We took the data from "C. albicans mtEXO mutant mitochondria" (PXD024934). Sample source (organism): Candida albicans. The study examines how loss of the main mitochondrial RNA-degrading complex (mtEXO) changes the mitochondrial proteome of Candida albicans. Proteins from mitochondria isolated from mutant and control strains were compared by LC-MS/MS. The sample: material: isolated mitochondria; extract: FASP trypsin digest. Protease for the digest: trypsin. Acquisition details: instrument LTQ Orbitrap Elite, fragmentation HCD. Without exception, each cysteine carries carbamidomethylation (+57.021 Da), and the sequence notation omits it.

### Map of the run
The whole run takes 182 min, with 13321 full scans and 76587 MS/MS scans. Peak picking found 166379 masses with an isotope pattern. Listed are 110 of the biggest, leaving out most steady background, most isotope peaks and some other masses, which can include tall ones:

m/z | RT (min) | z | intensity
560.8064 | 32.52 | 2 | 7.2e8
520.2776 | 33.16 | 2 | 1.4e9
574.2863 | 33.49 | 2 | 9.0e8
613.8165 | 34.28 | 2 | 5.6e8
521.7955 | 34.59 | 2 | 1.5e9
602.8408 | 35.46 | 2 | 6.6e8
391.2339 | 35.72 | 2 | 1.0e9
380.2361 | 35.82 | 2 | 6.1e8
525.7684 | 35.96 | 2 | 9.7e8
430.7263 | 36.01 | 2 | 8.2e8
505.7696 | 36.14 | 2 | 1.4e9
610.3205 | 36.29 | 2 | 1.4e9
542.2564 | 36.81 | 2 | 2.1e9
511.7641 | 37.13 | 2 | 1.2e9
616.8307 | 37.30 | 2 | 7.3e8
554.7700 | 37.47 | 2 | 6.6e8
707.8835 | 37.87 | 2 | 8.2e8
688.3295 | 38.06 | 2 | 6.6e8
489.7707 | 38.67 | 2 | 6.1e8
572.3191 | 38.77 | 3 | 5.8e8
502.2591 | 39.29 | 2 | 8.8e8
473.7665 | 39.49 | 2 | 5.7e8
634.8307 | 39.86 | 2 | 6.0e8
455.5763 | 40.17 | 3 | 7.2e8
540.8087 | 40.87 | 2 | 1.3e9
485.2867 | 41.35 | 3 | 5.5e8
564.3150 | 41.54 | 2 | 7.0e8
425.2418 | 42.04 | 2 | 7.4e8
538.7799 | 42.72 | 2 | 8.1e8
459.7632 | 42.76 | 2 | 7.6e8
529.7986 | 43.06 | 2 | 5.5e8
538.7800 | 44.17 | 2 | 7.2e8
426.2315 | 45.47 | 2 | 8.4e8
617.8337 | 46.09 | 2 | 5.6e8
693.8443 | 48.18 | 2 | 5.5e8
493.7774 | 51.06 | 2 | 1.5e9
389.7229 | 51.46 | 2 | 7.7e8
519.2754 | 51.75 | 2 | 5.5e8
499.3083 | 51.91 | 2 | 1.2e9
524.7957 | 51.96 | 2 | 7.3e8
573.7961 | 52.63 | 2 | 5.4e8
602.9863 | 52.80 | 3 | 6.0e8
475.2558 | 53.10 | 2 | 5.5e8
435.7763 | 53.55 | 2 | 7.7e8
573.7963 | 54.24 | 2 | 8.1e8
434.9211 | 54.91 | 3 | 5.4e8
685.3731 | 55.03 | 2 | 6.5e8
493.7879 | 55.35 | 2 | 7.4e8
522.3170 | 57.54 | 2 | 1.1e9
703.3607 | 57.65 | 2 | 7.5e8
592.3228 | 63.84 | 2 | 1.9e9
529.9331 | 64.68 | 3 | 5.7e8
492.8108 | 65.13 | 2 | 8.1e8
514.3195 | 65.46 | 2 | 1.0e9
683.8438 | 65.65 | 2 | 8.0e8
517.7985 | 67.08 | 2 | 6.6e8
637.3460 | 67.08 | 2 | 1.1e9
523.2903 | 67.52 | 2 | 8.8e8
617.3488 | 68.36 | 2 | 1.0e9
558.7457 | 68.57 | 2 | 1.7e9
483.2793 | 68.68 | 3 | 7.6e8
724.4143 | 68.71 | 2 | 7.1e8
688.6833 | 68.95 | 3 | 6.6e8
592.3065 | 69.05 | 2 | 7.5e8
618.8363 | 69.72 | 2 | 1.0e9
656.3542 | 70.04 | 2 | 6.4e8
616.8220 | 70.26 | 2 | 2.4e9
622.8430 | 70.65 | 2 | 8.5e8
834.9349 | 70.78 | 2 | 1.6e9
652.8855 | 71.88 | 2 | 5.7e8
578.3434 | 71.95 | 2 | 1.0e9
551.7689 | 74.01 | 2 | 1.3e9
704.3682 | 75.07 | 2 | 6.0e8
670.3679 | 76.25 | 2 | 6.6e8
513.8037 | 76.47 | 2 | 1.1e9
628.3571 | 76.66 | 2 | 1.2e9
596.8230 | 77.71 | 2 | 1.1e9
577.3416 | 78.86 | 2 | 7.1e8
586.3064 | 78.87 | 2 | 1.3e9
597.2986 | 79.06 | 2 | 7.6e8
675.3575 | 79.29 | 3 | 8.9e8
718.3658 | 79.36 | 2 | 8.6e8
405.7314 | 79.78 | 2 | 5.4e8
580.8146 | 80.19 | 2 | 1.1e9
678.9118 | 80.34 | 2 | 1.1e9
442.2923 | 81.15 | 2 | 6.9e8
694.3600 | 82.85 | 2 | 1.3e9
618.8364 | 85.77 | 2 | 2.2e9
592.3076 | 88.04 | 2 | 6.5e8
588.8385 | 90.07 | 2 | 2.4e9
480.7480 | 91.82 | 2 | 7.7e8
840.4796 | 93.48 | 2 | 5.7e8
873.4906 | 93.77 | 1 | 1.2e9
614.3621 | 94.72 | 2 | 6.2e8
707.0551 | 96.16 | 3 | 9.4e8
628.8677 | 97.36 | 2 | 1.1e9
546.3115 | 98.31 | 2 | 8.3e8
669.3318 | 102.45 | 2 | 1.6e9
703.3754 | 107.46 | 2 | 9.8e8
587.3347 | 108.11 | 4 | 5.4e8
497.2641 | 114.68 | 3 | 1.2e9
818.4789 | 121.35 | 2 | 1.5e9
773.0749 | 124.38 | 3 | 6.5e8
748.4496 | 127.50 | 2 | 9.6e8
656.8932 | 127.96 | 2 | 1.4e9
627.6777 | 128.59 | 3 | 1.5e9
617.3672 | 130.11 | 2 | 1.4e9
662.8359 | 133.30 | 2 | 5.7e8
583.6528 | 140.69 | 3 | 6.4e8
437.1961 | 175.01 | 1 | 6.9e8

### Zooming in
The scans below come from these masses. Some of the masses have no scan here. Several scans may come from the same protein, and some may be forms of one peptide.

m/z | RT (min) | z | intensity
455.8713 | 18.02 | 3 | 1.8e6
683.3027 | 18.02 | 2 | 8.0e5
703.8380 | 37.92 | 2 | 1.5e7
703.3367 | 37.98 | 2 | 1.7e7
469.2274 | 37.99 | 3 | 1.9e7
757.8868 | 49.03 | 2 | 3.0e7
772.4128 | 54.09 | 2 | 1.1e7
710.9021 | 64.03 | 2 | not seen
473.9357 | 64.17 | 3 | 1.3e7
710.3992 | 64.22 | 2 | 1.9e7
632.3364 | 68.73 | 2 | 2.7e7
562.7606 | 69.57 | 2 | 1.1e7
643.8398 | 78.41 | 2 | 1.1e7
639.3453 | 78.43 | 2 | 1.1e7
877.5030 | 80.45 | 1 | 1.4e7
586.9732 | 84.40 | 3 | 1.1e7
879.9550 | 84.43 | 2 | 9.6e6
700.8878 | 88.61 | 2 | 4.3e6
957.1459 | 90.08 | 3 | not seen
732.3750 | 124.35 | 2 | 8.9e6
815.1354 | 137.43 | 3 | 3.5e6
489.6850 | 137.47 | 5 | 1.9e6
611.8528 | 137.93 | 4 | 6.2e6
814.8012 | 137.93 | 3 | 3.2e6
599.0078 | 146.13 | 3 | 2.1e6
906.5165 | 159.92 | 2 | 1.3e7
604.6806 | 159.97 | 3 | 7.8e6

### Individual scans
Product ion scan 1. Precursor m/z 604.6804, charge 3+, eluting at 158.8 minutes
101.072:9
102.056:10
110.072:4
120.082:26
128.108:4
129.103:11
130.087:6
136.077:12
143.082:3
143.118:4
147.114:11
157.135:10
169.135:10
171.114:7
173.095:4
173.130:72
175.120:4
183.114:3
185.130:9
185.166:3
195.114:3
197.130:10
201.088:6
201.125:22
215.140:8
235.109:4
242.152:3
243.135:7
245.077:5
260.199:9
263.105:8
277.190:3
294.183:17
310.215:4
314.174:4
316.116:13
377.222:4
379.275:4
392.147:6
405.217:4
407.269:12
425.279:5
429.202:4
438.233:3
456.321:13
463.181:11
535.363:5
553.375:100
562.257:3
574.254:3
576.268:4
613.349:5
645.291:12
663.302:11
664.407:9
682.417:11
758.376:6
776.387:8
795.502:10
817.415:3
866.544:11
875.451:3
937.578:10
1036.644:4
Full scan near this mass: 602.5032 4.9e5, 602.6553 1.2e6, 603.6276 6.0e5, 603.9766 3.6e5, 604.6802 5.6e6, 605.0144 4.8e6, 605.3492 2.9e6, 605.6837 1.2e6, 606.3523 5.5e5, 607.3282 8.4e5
Shortlist:
1. TVFDEAIVAALEPPVIK	99%
Assigned peaks:
102.056 imm. E
120.082 imm. F
129.103 y1-18
130.087 y1-17
143.082 internal AA
143.118 internal VA-28
147.114 y1
157.135 internal AI-28
169.135 internal PV-28
171.114 internal VA
173.095 internal EA-28
173.130 a2
183.114 b2-18
185.130 internal AI
195.114 internal PP
197.130 internal PV
201.088 internal EA
201.125 b2
215.140 internal LE-28
235.109 internal FD-28
242.152 internal VAA
243.135 internal LE
245.077 internal DE
260.199 y2
263.105 internal FD
277.190 y5^2+
294.183 internal PPV
310.215 internal PVI
314.174 internal EAI
316.116 internal DEA
392.147 internal FDE
407.269 internal PPVI
429.202 internal DEAI
456.321 y4
553.375 y5
574.254 b5-18
645.291 b6-18
663.302 b6
664.407 y6-18
682.417 y6
758.376 b7-18
776.387 b7
795.502 y7
866.544 y8
875.451 b8
937.578 y9
1036.644 y10

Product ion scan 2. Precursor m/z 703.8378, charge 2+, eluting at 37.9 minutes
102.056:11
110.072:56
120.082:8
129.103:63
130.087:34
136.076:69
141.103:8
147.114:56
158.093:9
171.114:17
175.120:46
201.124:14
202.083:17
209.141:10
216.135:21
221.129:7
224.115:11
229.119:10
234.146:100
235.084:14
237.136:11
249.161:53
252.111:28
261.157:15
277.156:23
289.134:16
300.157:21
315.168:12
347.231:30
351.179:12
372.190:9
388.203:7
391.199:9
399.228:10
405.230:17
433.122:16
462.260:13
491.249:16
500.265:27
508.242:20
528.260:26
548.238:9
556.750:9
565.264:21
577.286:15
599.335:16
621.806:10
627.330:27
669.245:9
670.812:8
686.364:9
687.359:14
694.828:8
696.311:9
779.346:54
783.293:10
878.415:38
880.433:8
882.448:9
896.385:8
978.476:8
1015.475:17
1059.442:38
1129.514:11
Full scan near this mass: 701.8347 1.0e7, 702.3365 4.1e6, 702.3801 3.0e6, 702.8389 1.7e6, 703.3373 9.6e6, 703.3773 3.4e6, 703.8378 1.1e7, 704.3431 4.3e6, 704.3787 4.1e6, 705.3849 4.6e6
Shortlist:
1. YLNHVSDDDISK via the M+1 peak	99%
Assigned peaks:
110.072 imm. H
129.103 y1-18
130.087 y1-17
136.076 imm. Y
147.114 y1
201.124 internal IS
209.141 internal HV-28
216.135 y2-18
224.115 internal NH-28
229.119 internal DI
234.146 y2
237.136 internal HV
249.161 a2
252.111 internal NH
277.156 b2
347.231 y3
351.179 internal NHV
391.199 b3
433.122 internal SDDD
462.260 y4
500.265 a4
508.242 y9^2+
528.260 b4
556.750 y10-17^2+
565.264 y10^2+
577.286 y5
599.335 a5
621.806 y11^2+
627.330 b5
694.828 p-17^2+
779.346 y7
878.415 y8
1015.475 y9
1059.442 b9
1129.514 y10

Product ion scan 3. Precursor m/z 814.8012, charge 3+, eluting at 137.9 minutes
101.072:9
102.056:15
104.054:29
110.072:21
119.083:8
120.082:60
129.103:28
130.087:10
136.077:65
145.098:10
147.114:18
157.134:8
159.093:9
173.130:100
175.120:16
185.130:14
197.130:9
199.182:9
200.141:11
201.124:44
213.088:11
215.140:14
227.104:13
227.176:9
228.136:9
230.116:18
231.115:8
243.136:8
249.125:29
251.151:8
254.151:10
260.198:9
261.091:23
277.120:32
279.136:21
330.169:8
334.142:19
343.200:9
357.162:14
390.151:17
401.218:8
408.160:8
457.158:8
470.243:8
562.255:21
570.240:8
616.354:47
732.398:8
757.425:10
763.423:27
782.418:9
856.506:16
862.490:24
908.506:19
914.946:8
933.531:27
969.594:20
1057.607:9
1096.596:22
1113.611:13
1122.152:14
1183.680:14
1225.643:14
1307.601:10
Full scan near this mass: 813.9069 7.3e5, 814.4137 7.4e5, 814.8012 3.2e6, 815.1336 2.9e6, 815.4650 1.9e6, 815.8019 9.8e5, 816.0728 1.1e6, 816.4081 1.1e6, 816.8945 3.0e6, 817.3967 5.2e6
Shortlist:
1. SIETGLTILEVLHKPWIDHIK	90%
Assigned peaks:
102.056 imm. E
110.072 imm. H
129.103 y1-18
130.087 y1-17
147.114 y1
159.093 imm. W
173.130 a2
201.124 b2
260.198 y2
330.169 b3
908.506 y7

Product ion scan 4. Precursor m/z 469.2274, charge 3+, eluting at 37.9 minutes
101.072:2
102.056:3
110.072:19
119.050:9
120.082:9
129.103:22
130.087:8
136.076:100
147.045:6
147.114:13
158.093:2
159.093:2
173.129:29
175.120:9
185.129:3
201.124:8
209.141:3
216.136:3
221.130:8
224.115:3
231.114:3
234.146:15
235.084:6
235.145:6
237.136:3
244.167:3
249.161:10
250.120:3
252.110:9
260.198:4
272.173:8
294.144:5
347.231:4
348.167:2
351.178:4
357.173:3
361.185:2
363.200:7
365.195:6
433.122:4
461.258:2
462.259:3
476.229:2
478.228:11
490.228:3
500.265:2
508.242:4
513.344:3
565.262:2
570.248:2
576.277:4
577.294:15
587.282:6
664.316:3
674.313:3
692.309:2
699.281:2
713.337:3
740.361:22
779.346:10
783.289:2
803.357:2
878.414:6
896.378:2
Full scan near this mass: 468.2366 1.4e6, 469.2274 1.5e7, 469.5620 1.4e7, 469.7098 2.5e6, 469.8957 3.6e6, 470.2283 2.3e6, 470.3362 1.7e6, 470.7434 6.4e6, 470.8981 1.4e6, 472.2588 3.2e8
Shortlist:
1. YLNHVSDDDISK	99%
Assigned peaks:
110.072 imm. H
129.103 y1-18
130.087 y1-17
136.076 imm. Y
147.114 y1
173.129 internal IS-28
201.124 internal IS
209.141 internal HV-28
216.136 y2-18
224.115 internal NH-28
234.146 y2
237.136 internal HV
249.161 a2
252.110 internal NH
347.231 y3
351.178 internal NHV
363.200 a3
365.195 internal LNH
433.122 internal SDDD
462.259 y4
508.242 y9^2+
565.262 y10^2+
692.309 y6
779.346 y7
878.414 y8

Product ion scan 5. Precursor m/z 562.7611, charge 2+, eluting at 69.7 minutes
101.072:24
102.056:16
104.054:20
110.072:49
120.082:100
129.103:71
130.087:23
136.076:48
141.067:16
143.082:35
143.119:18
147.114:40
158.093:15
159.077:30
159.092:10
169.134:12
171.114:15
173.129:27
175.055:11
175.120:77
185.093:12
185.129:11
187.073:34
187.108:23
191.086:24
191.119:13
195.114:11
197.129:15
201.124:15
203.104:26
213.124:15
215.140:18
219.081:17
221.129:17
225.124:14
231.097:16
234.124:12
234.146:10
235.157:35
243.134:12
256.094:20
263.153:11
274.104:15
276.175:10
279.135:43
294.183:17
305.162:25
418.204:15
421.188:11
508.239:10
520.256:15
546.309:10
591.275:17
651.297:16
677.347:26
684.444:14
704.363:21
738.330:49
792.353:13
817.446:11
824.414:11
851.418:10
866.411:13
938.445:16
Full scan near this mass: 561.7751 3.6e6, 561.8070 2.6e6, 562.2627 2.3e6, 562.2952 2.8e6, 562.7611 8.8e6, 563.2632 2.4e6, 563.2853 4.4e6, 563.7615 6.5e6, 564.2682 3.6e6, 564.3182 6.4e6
Shortlist:
1. GESLSMVMDR	99%
Assigned peaks:
102.056 imm. E
104.054 imm. M
158.093 y1-17
159.077 a2
175.120 y1
187.073 b2
256.094 b3-18
274.104 b3
421.188 y3
520.256 y4
651.297 y5
738.330 y6
851.418 y7
938.445 y8

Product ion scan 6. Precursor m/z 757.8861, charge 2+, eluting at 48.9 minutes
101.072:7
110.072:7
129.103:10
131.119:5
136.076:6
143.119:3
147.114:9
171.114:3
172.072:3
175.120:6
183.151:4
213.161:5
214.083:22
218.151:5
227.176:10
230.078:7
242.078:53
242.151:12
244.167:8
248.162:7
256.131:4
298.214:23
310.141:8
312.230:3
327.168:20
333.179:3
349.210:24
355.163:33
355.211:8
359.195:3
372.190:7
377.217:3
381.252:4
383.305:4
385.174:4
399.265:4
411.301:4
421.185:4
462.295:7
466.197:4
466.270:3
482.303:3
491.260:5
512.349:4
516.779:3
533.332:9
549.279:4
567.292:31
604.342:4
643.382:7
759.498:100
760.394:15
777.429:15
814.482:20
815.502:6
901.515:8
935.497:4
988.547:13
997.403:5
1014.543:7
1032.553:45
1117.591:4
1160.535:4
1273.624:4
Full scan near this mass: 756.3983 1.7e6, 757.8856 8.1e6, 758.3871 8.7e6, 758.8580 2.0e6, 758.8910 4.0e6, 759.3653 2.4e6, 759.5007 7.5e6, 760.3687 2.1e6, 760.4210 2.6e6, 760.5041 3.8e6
Shortlist:
1. IQLSEQDNNAINR	90%
Assigned peaks:
101.072 imm. Q
175.120 y1
242.151 b2
1160.535 y10
1273.624 y11

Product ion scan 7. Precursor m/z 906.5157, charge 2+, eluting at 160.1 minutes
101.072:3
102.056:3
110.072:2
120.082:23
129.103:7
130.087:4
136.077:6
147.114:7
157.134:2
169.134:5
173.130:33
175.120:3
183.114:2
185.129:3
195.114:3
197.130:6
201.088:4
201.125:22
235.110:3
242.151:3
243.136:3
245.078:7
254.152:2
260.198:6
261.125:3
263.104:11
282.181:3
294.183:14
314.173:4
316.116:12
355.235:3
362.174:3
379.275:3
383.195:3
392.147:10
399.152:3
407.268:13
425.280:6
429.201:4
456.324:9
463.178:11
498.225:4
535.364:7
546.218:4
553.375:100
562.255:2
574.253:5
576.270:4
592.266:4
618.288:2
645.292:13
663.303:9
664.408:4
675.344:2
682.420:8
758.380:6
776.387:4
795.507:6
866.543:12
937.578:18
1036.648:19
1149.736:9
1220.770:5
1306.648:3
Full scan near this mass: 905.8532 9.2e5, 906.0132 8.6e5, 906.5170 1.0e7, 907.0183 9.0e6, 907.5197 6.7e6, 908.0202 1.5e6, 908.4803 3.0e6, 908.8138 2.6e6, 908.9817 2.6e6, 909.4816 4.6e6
Same neutral mass as scan 1, at another charge. Shared peaks include that scan's y2, y4, y5, y6, y7, y8, y9 and y10.
Shortlist:
1. TVFDEAIVAALEPPVIK	99%
Assigned peaks:
102.056 imm. E
120.082 imm. F
129.103 y1-18
130.087 y1-17
147.114 y1
157.134 internal AI-28
169.134 internal PV-28
173.130 a2
183.114 b2-18
185.129 internal AI
195.114 internal PP
197.130 internal PV
201.088 internal EA
201.125 b2
235.110 internal FD-28
242.151 internal VAA
243.136 internal LE
245.078 internal DE
260.198 y2
263.104 internal FD
294.183 internal PPV
314.173 internal EAI
316.116 internal DEA
355.235 internal AIVA
362.174 internal VFD
392.147 internal FDE
407.268 internal PPVI
429.201 internal DEAI
456.324 y4
553.375 y5
574.253 b5-18
592.266 b5
645.292 b6-18
663.303 b6
664.408 y6-18
682.420 y6
758.380 b7-18
776.387 b7
795.507 y7
866.543 y8
937.578 y9
1036.648 y10
1149.736 y11
1220.770 y12

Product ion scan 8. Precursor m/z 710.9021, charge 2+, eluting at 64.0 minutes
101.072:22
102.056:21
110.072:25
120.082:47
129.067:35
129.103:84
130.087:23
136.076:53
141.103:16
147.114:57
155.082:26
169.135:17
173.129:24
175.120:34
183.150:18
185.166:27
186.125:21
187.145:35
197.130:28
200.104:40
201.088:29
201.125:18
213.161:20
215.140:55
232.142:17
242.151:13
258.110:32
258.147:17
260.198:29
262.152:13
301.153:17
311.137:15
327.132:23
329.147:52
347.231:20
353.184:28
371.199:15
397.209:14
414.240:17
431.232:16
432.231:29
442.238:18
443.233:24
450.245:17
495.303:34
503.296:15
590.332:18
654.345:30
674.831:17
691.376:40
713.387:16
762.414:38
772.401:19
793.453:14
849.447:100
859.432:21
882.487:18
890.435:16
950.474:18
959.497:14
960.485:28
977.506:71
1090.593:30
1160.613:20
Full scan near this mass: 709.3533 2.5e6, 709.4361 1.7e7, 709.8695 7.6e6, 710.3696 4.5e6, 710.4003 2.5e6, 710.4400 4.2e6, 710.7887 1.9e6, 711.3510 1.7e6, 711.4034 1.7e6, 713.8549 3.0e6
Shortlist:
1. GKQEAIYAGELIK via the M+1 peak	98%
Assigned peaks:
101.072 imm. Q
102.056 imm. E
129.103 y1-18
130.087 y1-17
136.076 imm. Y
147.114 y1
186.125 b2
260.198 y2
431.232 b8^2+
443.233 b4
772.401 b7-18
793.453 y7
1160.613 b11

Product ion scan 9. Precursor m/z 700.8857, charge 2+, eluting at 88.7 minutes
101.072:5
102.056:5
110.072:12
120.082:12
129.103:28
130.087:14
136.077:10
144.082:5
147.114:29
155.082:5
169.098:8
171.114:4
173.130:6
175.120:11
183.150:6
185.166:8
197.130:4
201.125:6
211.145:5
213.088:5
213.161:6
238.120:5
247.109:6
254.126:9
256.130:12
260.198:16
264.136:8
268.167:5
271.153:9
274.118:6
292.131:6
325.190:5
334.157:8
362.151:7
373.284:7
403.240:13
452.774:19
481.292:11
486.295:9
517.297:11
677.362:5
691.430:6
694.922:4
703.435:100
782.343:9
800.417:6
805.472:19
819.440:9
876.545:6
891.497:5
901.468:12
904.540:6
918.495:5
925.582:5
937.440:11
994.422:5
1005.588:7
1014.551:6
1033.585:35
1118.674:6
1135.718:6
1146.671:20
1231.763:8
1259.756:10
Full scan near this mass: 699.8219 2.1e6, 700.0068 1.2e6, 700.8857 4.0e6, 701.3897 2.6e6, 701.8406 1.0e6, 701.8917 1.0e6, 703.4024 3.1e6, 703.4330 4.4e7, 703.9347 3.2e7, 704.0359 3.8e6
Shortlist:
1. VSSILTAENPLEK	90%
Assigned peaks:
102.056 imm. E
129.103 y1-18
130.087 y1-17
147.114 y1
169.098 b2-18
256.130 b3-18
486.295 y4
800.417 y7
901.468 y8
1014.551 y9

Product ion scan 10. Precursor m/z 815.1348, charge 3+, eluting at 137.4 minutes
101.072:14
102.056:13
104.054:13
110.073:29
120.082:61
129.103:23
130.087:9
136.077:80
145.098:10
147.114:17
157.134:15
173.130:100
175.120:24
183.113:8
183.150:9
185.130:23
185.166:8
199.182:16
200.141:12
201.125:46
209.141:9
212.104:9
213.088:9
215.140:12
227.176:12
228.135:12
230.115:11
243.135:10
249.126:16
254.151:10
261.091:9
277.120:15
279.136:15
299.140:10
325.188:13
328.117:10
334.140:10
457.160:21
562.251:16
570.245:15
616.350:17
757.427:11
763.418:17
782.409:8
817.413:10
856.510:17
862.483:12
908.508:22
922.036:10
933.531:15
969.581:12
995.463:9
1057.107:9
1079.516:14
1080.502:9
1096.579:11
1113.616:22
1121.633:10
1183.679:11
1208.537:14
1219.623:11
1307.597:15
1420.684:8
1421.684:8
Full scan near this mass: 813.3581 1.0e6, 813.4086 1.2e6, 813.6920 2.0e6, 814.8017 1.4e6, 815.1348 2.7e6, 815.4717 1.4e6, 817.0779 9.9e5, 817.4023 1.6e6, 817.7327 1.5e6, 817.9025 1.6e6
Shortlist:
1. SIETGLTILEVLHKPWIDHIK via the M+1 peak	60%
Assigned peaks:
102.056 imm. E
110.073 imm. H
129.103 y1-18
130.087 y1-17
147.114 y1
173.130 a2
183.113 b2-18
201.125 b2
862.483 y14-17^2+
908.508 y7
969.581 y16-17^2+
1057.107 y18^2+
1121.633 y19^2+

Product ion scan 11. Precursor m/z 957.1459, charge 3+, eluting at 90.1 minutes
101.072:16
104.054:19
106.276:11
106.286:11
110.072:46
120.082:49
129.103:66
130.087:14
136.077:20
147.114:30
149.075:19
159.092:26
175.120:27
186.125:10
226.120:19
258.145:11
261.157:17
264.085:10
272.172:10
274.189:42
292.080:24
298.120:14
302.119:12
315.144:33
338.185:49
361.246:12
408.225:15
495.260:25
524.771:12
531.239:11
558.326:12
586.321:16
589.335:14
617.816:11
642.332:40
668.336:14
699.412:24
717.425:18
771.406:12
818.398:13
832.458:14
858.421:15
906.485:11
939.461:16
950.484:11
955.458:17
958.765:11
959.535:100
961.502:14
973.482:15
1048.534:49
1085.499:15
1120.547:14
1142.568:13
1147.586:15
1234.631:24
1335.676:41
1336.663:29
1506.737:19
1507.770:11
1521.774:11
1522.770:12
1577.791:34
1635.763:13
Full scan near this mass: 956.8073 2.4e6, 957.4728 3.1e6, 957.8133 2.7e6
Shortlist: unknown

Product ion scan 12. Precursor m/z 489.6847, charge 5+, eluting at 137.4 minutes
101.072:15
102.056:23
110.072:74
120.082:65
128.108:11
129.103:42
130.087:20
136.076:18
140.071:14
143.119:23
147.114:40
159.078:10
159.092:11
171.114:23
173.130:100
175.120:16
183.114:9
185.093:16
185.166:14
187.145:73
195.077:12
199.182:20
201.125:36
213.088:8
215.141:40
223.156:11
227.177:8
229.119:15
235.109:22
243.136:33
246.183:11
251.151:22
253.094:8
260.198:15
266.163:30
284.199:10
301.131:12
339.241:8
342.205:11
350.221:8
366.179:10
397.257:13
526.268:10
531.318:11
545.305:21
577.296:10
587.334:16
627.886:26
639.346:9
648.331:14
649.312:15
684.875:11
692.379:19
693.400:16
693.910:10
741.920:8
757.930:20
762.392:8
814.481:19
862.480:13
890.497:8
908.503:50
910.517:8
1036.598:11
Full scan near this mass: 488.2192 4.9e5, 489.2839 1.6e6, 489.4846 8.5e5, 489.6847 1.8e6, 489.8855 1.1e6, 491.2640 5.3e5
Shortlist:
1. SIETGLTILEVLHKPWIDHIK via the M+2 peak	99%
Assigned peaks:
102.056 imm. E
110.072 imm. H
129.103 y1-18
130.087 y1-17
147.114 y1
159.092 imm. W
173.130 a2
183.114 b2-18
201.125 b2
260.198 y2
342.205 internal LEV
350.221 internal VLH
366.179 internal IDH
397.257 y3
587.334 y9^2+
649.312 internal PWIDH
757.930 y12^2+
762.392 internal PWIDHI
814.481 y13^2+
890.497 y7-18
908.503 y7
1036.598 y8

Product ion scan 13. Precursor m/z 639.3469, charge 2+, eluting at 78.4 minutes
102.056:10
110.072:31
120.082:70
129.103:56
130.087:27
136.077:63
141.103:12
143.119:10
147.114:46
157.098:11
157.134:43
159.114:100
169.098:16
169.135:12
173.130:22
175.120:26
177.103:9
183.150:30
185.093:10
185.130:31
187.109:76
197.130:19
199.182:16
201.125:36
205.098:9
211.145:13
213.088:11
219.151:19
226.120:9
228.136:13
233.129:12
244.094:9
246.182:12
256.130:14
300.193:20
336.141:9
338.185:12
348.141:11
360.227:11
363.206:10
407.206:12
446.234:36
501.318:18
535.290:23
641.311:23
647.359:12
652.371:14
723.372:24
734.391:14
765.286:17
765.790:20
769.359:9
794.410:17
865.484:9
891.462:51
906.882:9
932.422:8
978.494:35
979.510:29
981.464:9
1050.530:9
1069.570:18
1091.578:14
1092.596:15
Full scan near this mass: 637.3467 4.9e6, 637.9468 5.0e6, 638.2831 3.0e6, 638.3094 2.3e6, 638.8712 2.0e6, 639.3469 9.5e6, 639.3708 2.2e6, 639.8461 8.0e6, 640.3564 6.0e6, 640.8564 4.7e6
Shortlist:
1. SVISPASFENVK	99%
Assigned peaks:
102.056 imm. E
120.082 imm. F
129.103 y1-18
130.087 y1-17
147.114 y1
159.114 a2
169.098 b2-18
187.109 b2
246.182 y2
256.130 internal SPA
300.193 b3
360.227 y3
446.234 y8^2+
723.372 y6
794.410 y7
891.462 y8
978.494 y9
1091.578 y10

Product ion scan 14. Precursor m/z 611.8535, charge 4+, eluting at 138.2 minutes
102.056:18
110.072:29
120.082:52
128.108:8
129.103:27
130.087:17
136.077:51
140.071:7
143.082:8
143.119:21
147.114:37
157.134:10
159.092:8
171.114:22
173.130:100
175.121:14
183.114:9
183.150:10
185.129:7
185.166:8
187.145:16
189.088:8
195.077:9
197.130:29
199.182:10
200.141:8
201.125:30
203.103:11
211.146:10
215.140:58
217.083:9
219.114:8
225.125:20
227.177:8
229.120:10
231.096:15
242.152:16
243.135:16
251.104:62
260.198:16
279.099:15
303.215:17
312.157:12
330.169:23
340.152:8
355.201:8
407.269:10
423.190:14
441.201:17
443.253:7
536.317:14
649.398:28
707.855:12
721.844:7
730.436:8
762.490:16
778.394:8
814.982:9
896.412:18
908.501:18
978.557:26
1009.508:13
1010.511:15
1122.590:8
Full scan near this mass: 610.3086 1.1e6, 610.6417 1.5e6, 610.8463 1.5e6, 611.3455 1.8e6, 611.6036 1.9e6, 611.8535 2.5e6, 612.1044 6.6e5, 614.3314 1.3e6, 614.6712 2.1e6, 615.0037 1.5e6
Shortlist:
1. SIETGLTILEVLHKPWIDHIK via the M+2 peak	85%
Assigned peaks:
102.056 imm. E
110.072 imm. H
129.103 y1-18
130.087 y1-17
147.114 y1
159.092 imm. W
173.130 a2
183.114 b2-18
201.125 b2
260.198 y2
312.157 b3-18
330.169 b3
908.501 y7

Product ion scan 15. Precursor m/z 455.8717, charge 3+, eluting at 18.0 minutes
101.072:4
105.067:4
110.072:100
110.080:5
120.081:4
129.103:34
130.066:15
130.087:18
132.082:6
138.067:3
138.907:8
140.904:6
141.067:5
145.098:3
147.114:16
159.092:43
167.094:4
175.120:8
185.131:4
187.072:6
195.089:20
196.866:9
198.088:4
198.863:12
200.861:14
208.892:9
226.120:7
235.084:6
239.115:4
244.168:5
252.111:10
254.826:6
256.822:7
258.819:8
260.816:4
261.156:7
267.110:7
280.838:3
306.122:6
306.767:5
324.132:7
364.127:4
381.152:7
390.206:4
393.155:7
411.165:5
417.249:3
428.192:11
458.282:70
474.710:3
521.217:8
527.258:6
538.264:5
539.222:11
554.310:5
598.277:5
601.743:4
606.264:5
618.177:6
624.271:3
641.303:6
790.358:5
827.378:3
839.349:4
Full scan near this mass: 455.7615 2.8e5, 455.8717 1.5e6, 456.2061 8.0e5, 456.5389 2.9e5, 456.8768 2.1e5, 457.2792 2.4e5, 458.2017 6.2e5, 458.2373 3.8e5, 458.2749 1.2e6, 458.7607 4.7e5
Shortlist:
1. HGESQWNHENK	99%
Assigned peaks:
101.072 imm. Q
110.072 imm. H
129.103 y1-18
130.087 y1-17
147.114 y1
159.092 imm. W
167.094 a2
187.072 internal GE
195.089 b2
239.115 internal HE-28
252.111 internal NH
261.156 y2
267.110 internal HE
306.122 b3-18
324.132 b3
381.152 internal NHE
393.155 b4-18
411.165 b4
521.217 b5-18
527.258 y4
539.222 b5
601.743 b10-17^2+
606.264 y10-17^2+
624.271 y5-17
641.303 y5
827.378 y6
839.349 b7

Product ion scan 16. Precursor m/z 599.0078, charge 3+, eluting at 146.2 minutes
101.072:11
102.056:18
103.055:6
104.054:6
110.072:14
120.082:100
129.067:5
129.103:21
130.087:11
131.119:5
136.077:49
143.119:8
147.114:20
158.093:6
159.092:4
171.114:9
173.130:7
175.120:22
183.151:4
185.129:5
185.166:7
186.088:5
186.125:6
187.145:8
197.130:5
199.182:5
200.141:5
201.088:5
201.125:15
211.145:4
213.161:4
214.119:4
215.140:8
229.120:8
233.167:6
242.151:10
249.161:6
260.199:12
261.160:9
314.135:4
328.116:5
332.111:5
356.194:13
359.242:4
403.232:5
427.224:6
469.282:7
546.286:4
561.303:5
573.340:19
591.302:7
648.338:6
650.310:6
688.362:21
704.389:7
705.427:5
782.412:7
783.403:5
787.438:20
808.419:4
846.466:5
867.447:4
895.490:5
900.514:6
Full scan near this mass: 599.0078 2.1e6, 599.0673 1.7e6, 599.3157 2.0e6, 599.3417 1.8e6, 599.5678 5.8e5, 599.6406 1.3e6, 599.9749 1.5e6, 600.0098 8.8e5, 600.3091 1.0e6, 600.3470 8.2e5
Shortlist:
1. LQNIPSEILVDGILDR	99%
Assigned peaks:
101.072 imm. Q
102.056 imm. E
158.093 y1-17
175.120 y1
242.151 b2
314.135 internal PSE
356.194 b3
403.232 y3
427.224 internal IPSE
469.282 b4
573.340 y5
688.362 y6
782.412 b7
787.438 y7
895.490 b8
900.514 y8

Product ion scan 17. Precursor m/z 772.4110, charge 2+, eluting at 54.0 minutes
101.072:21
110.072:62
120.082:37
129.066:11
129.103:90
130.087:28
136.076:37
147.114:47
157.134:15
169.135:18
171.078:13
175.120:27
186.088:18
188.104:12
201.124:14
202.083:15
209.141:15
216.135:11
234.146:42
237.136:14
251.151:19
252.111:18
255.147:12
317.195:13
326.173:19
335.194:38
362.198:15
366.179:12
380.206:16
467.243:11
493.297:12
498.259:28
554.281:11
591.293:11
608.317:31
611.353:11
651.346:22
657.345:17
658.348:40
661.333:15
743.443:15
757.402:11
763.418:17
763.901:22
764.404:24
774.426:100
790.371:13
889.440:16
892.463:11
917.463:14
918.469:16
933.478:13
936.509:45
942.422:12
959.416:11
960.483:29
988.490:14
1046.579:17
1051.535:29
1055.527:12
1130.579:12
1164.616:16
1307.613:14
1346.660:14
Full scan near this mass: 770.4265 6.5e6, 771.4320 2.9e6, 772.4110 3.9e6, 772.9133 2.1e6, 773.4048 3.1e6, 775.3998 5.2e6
Shortlist:
1. KNHLDPDILYTSK	99%
Assigned peaks:
110.072 imm. H
129.103 y1-18
130.087 y1-17
136.076 imm. Y
147.114 y1
216.135 y2-18
234.146 y2
251.151 internal HL
252.111 internal NH
326.173 internal LDP
335.194 y3
362.198 b3-18
366.179 internal HLD
380.206 b3
467.243 b8^2+
498.259 y4
591.293 b5-17
608.317 b5
651.346 y11^2+
763.901 p-17^2+
764.404 p-17^2+ iso1
933.478 b8
936.509 y8
1046.579 b9
1051.535 y9
1164.616 y10

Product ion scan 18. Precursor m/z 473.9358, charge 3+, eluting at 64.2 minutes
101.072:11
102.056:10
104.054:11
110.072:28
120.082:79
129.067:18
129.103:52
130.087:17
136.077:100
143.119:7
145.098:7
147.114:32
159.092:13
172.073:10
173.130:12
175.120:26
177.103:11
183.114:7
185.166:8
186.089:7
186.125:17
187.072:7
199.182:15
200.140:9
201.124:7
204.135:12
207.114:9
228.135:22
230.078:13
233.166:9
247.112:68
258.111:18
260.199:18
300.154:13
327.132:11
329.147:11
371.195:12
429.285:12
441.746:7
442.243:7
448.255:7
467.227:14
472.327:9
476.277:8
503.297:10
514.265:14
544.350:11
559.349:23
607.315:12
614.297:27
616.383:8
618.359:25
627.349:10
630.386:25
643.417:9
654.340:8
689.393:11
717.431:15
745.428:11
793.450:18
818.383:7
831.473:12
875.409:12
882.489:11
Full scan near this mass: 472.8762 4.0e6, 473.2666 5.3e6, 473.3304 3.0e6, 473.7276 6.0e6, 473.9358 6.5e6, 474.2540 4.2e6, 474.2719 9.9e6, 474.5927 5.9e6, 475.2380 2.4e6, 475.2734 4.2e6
Shortlist:
1. GKQEAIYAGELIK	99%
Assigned peaks:
101.072 imm. Q
102.056 imm. E
129.103 y1-18
130.087 y1-17
136.077 imm. Y
147.114 y1
186.125 b2
258.111 internal AGE
260.199 y2
300.154 internal GEL
329.147 internal QEA
371.195 internal AGEL
514.265 b5
559.349 y5
627.349 b6
630.386 y6
793.450 y7
Probable co-eluting peptide: AGGFFYER, 2+, precursor 473.73. Ions: b2 129.067, y1 175.120, b3 186.089, y3 467.227, y4 614.297, y6 818.383, y7 875.409

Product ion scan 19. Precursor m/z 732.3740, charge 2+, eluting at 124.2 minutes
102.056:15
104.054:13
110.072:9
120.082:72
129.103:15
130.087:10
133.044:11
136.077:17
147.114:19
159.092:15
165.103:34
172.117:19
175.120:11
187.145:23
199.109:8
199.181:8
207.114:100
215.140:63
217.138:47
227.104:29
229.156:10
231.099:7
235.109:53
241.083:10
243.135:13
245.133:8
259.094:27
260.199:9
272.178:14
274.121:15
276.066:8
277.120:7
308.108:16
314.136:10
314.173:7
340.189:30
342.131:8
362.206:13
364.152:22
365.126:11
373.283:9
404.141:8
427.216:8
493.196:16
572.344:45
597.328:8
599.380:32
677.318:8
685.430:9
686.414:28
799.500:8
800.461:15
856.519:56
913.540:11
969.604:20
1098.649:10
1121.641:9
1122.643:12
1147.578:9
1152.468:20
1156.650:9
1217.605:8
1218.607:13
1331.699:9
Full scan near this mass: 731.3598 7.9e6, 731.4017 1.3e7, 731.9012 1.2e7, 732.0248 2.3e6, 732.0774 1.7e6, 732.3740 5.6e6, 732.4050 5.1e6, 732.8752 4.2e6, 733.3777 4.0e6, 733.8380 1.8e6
Shortlist:
1. FCGWIDIPLSQK	99%
Assigned peaks:
120.082 imm. F
129.103 y1-18
130.087 y1-17
133.044 imm. C(cam)
147.114 y1
159.092 imm. W
308.108 b2
362.206 y3
365.126 b3
404.141 internal CGW
572.344 y5
685.430 y6
800.461 y7
913.540 y8
1156.650 y10
Probable co-eluting peptide: SFEELGLSPELLK, 2+, precursor 731.40. Ions: b2 235.109, y2 260.199, b3 364.152, y3 373.283, b4 493.196, y5 599.380, y6 686.414, y7 799.500, y8 856.519, y9 969.604, y10 1098.649

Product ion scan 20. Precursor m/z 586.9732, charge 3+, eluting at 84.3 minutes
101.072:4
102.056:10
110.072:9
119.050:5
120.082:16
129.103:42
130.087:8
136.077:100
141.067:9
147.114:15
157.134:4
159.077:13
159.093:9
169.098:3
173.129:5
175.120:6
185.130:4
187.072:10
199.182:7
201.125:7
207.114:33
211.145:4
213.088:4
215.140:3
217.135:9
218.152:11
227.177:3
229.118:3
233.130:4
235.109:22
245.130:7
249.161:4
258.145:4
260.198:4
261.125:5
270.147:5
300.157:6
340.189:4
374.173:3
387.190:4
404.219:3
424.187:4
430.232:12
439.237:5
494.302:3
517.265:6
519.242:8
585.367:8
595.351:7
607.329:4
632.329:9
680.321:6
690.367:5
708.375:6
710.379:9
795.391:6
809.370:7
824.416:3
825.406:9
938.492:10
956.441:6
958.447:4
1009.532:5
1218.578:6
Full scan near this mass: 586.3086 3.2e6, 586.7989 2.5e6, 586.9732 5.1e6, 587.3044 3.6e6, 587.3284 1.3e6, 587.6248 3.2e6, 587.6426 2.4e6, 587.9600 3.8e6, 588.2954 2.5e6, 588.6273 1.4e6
Shortlist:
1. GELIKPYYYLDQEK	99%
Assigned peaks:
101.072 imm. Q
102.056 imm. E
129.103 y1-18
130.087 y1-17
136.077 imm. Y
147.114 y1
159.077 a2
187.072 b2
258.145 y2-18
300.157 b3
387.190 y3-17
404.219 y3
424.187 internal PYY
519.242 y4
632.329 y5
795.391 y6
958.447 y7
1218.578 y9
Probable co-eluting peptide: KYFPATPFEYSPDAK, 3+, precursor 587.62. Ions: y2 218.152, y4 430.232, b3 439.237, y5 517.265, b5 607.329, b6 708.375, y7 809.370, y8 956.441

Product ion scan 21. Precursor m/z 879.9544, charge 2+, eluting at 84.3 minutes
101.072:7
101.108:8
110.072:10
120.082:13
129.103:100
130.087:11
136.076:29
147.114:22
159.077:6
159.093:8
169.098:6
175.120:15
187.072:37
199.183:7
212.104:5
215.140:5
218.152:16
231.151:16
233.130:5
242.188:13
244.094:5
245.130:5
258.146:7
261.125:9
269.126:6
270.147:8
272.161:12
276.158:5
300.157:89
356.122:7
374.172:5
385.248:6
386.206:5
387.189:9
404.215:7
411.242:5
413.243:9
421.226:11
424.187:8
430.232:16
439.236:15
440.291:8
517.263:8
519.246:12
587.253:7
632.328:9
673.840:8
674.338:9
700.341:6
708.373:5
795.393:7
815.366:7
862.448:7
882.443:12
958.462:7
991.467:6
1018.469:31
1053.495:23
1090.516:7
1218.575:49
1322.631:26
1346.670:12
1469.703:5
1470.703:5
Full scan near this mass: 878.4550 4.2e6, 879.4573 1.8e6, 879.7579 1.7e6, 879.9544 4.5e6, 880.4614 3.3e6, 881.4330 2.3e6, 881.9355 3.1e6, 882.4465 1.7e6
The same neutral mass as scan 20, in a different charge state and at about the same time. The peaks in common include that scan's b3, y1, y3, y4, y5, y6, y7 and y9.
Shortlist:
1. GELIKPYYYLDQEK	99%
Assigned peaks:
101.072 imm. Q
101.108 imm. K
129.103 y1-18
130.087 y1-17
136.076 imm. Y
147.114 y1
159.077 a2
187.072 b2
233.130 internal PY-28
242.188 internal IK
244.094 internal DQ
258.146 y2-18
261.125 internal PY
272.161 a3
276.158 y2
300.157 b3
385.248 a4
386.206 y3-18
387.189 y3-17
404.215 y3
413.243 b4
424.187 internal PYY
519.246 y4
587.253 internal PYYY
632.328 y5
673.840 y10^2+
674.338 y10^2+ iso1
700.341 internal PYYYL
795.393 y6
815.366 internal PYYYLD
958.462 y7
1218.575 y9
1346.670 y10
Probable co-eluting peptide: KYFPATPFEYSPDAK, 2+, precursor 880.93. Ions: y2 218.152, y4 430.232, b3 439.236, y5 517.263, b6 708.373, y9 1053.495, y12 1322.631, y13 1469.703

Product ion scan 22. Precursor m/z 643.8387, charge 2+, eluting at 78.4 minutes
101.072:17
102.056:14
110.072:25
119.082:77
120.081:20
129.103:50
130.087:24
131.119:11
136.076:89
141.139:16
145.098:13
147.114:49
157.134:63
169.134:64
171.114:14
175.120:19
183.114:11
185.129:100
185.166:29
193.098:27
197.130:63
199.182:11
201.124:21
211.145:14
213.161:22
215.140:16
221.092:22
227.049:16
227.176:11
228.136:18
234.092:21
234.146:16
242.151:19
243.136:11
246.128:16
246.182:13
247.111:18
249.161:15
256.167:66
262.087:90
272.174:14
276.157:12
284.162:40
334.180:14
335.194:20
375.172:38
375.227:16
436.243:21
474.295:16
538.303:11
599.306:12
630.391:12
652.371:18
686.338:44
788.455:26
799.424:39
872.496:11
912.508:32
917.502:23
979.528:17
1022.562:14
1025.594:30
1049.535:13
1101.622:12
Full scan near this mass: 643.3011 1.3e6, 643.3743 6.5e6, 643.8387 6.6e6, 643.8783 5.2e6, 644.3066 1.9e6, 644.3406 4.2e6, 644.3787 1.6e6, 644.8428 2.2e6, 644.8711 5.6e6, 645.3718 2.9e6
Shortlist:
1. TCLLISYTTSK	99%
Assigned peaks:
129.103 y1-18
130.087 y1-17
136.076 imm. Y
147.114 y1
234.092 a2
234.146 y2
262.087 b2
335.194 y3
375.172 b3
436.243 y4
599.306 y5
686.338 y6
799.424 y7
912.508 y8
1025.594 y9
Probable co-eluting peptide: IAALESAGVVVEK, 2+, precursor 643.37. Ions: b2 185.129, b3 256.167, y2 276.157, y3 375.227, y4 474.295, y8 788.455, y9 917.502, y11 1101.622

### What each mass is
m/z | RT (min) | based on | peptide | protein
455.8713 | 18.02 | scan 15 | HGESQWNHENK | GPM2
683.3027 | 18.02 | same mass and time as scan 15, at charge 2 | HGESQWNHENK | GPM2
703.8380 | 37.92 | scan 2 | YLNHVSDDDISK via the M+1 peak | GPM2
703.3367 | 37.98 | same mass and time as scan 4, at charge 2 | YLNHVSDDDISK | GPM2
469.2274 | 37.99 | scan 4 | YLNHVSDDDISK | GPM2
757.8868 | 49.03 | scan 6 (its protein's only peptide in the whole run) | IQLSEQDNNAINR | RAD23 (rests on one peptide)
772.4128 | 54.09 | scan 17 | KNHLDPDILYTSK | GPM2
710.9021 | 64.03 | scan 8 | GKQEAIYAGELIK via the M+1 peak | GPM2
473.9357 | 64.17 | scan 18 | GKQEAIYAGELIK | GPM2
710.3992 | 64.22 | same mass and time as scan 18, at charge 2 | GKQEAIYAGELIK | GPM2
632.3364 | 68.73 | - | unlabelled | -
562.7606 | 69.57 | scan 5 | GESLSMVMDR | GPM2
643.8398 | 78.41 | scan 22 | TCLLISYTTSK | CDC42
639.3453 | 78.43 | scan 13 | SVISPASFENVK | CDC42
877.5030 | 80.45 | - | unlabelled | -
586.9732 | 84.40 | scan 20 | GELIKPYYYLDQEK | GPM2
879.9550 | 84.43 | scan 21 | GELIKPYYYLDQEK | GPM2
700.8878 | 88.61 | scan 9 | VSSILTAENPLEK | DNA-directed RNA polymerase I subunit (Q5AD50)
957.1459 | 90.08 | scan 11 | unlabelled | -
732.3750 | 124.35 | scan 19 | FCGWIDIPLSQK | GPM2
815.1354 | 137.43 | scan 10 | SIETGLTILEVLHKPWIDHIK via the M+1 peak (uncertain) | GPM2, if the peptide is right
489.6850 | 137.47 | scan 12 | SIETGLTILEVLHKPWIDHIK via the M+2 peak | GPM2
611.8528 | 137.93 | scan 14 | SIETGLTILEVLHKPWIDHIK via the M+2 peak | GPM2
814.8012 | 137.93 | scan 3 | SIETGLTILEVLHKPWIDHIK | GPM2
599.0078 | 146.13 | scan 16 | LQNIPSEILVDGILDR | DNA-directed RNA polymerase I subunit (Q5AD50)
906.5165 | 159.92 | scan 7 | TVFDEAIVAALEPPVIK | CDC42
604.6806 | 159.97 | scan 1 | TVFDEAIVAALEPPVIK | CDC42

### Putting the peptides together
- Scans 1, 7, 13 and 22: 3 peptides of Cell division control protein 42 homolog (CDC42, P0CY33). These scans cover residues 17-27, 83-94 and 167-183 of its 191 residues.
- Scans 2, 3, 4, 5, 8, 12, 14, 15, 17, 18, 19, 20 and 21: 8 peptides of Phosphoglycerate mutase (GPM2, Q59VM6). These scans cover residues 11-59, 63-83, 152-161, 197-208 and 225-238 of its 261 residues. Scan 10 may belong here too.
- Scans 9 and 16: 2 peptides of DNA-directed RNA polymerase I subunit (CAALFM_C201070WA, Q5AD50). These scans cover residues 201-213 and 266-281 of its 393 residues.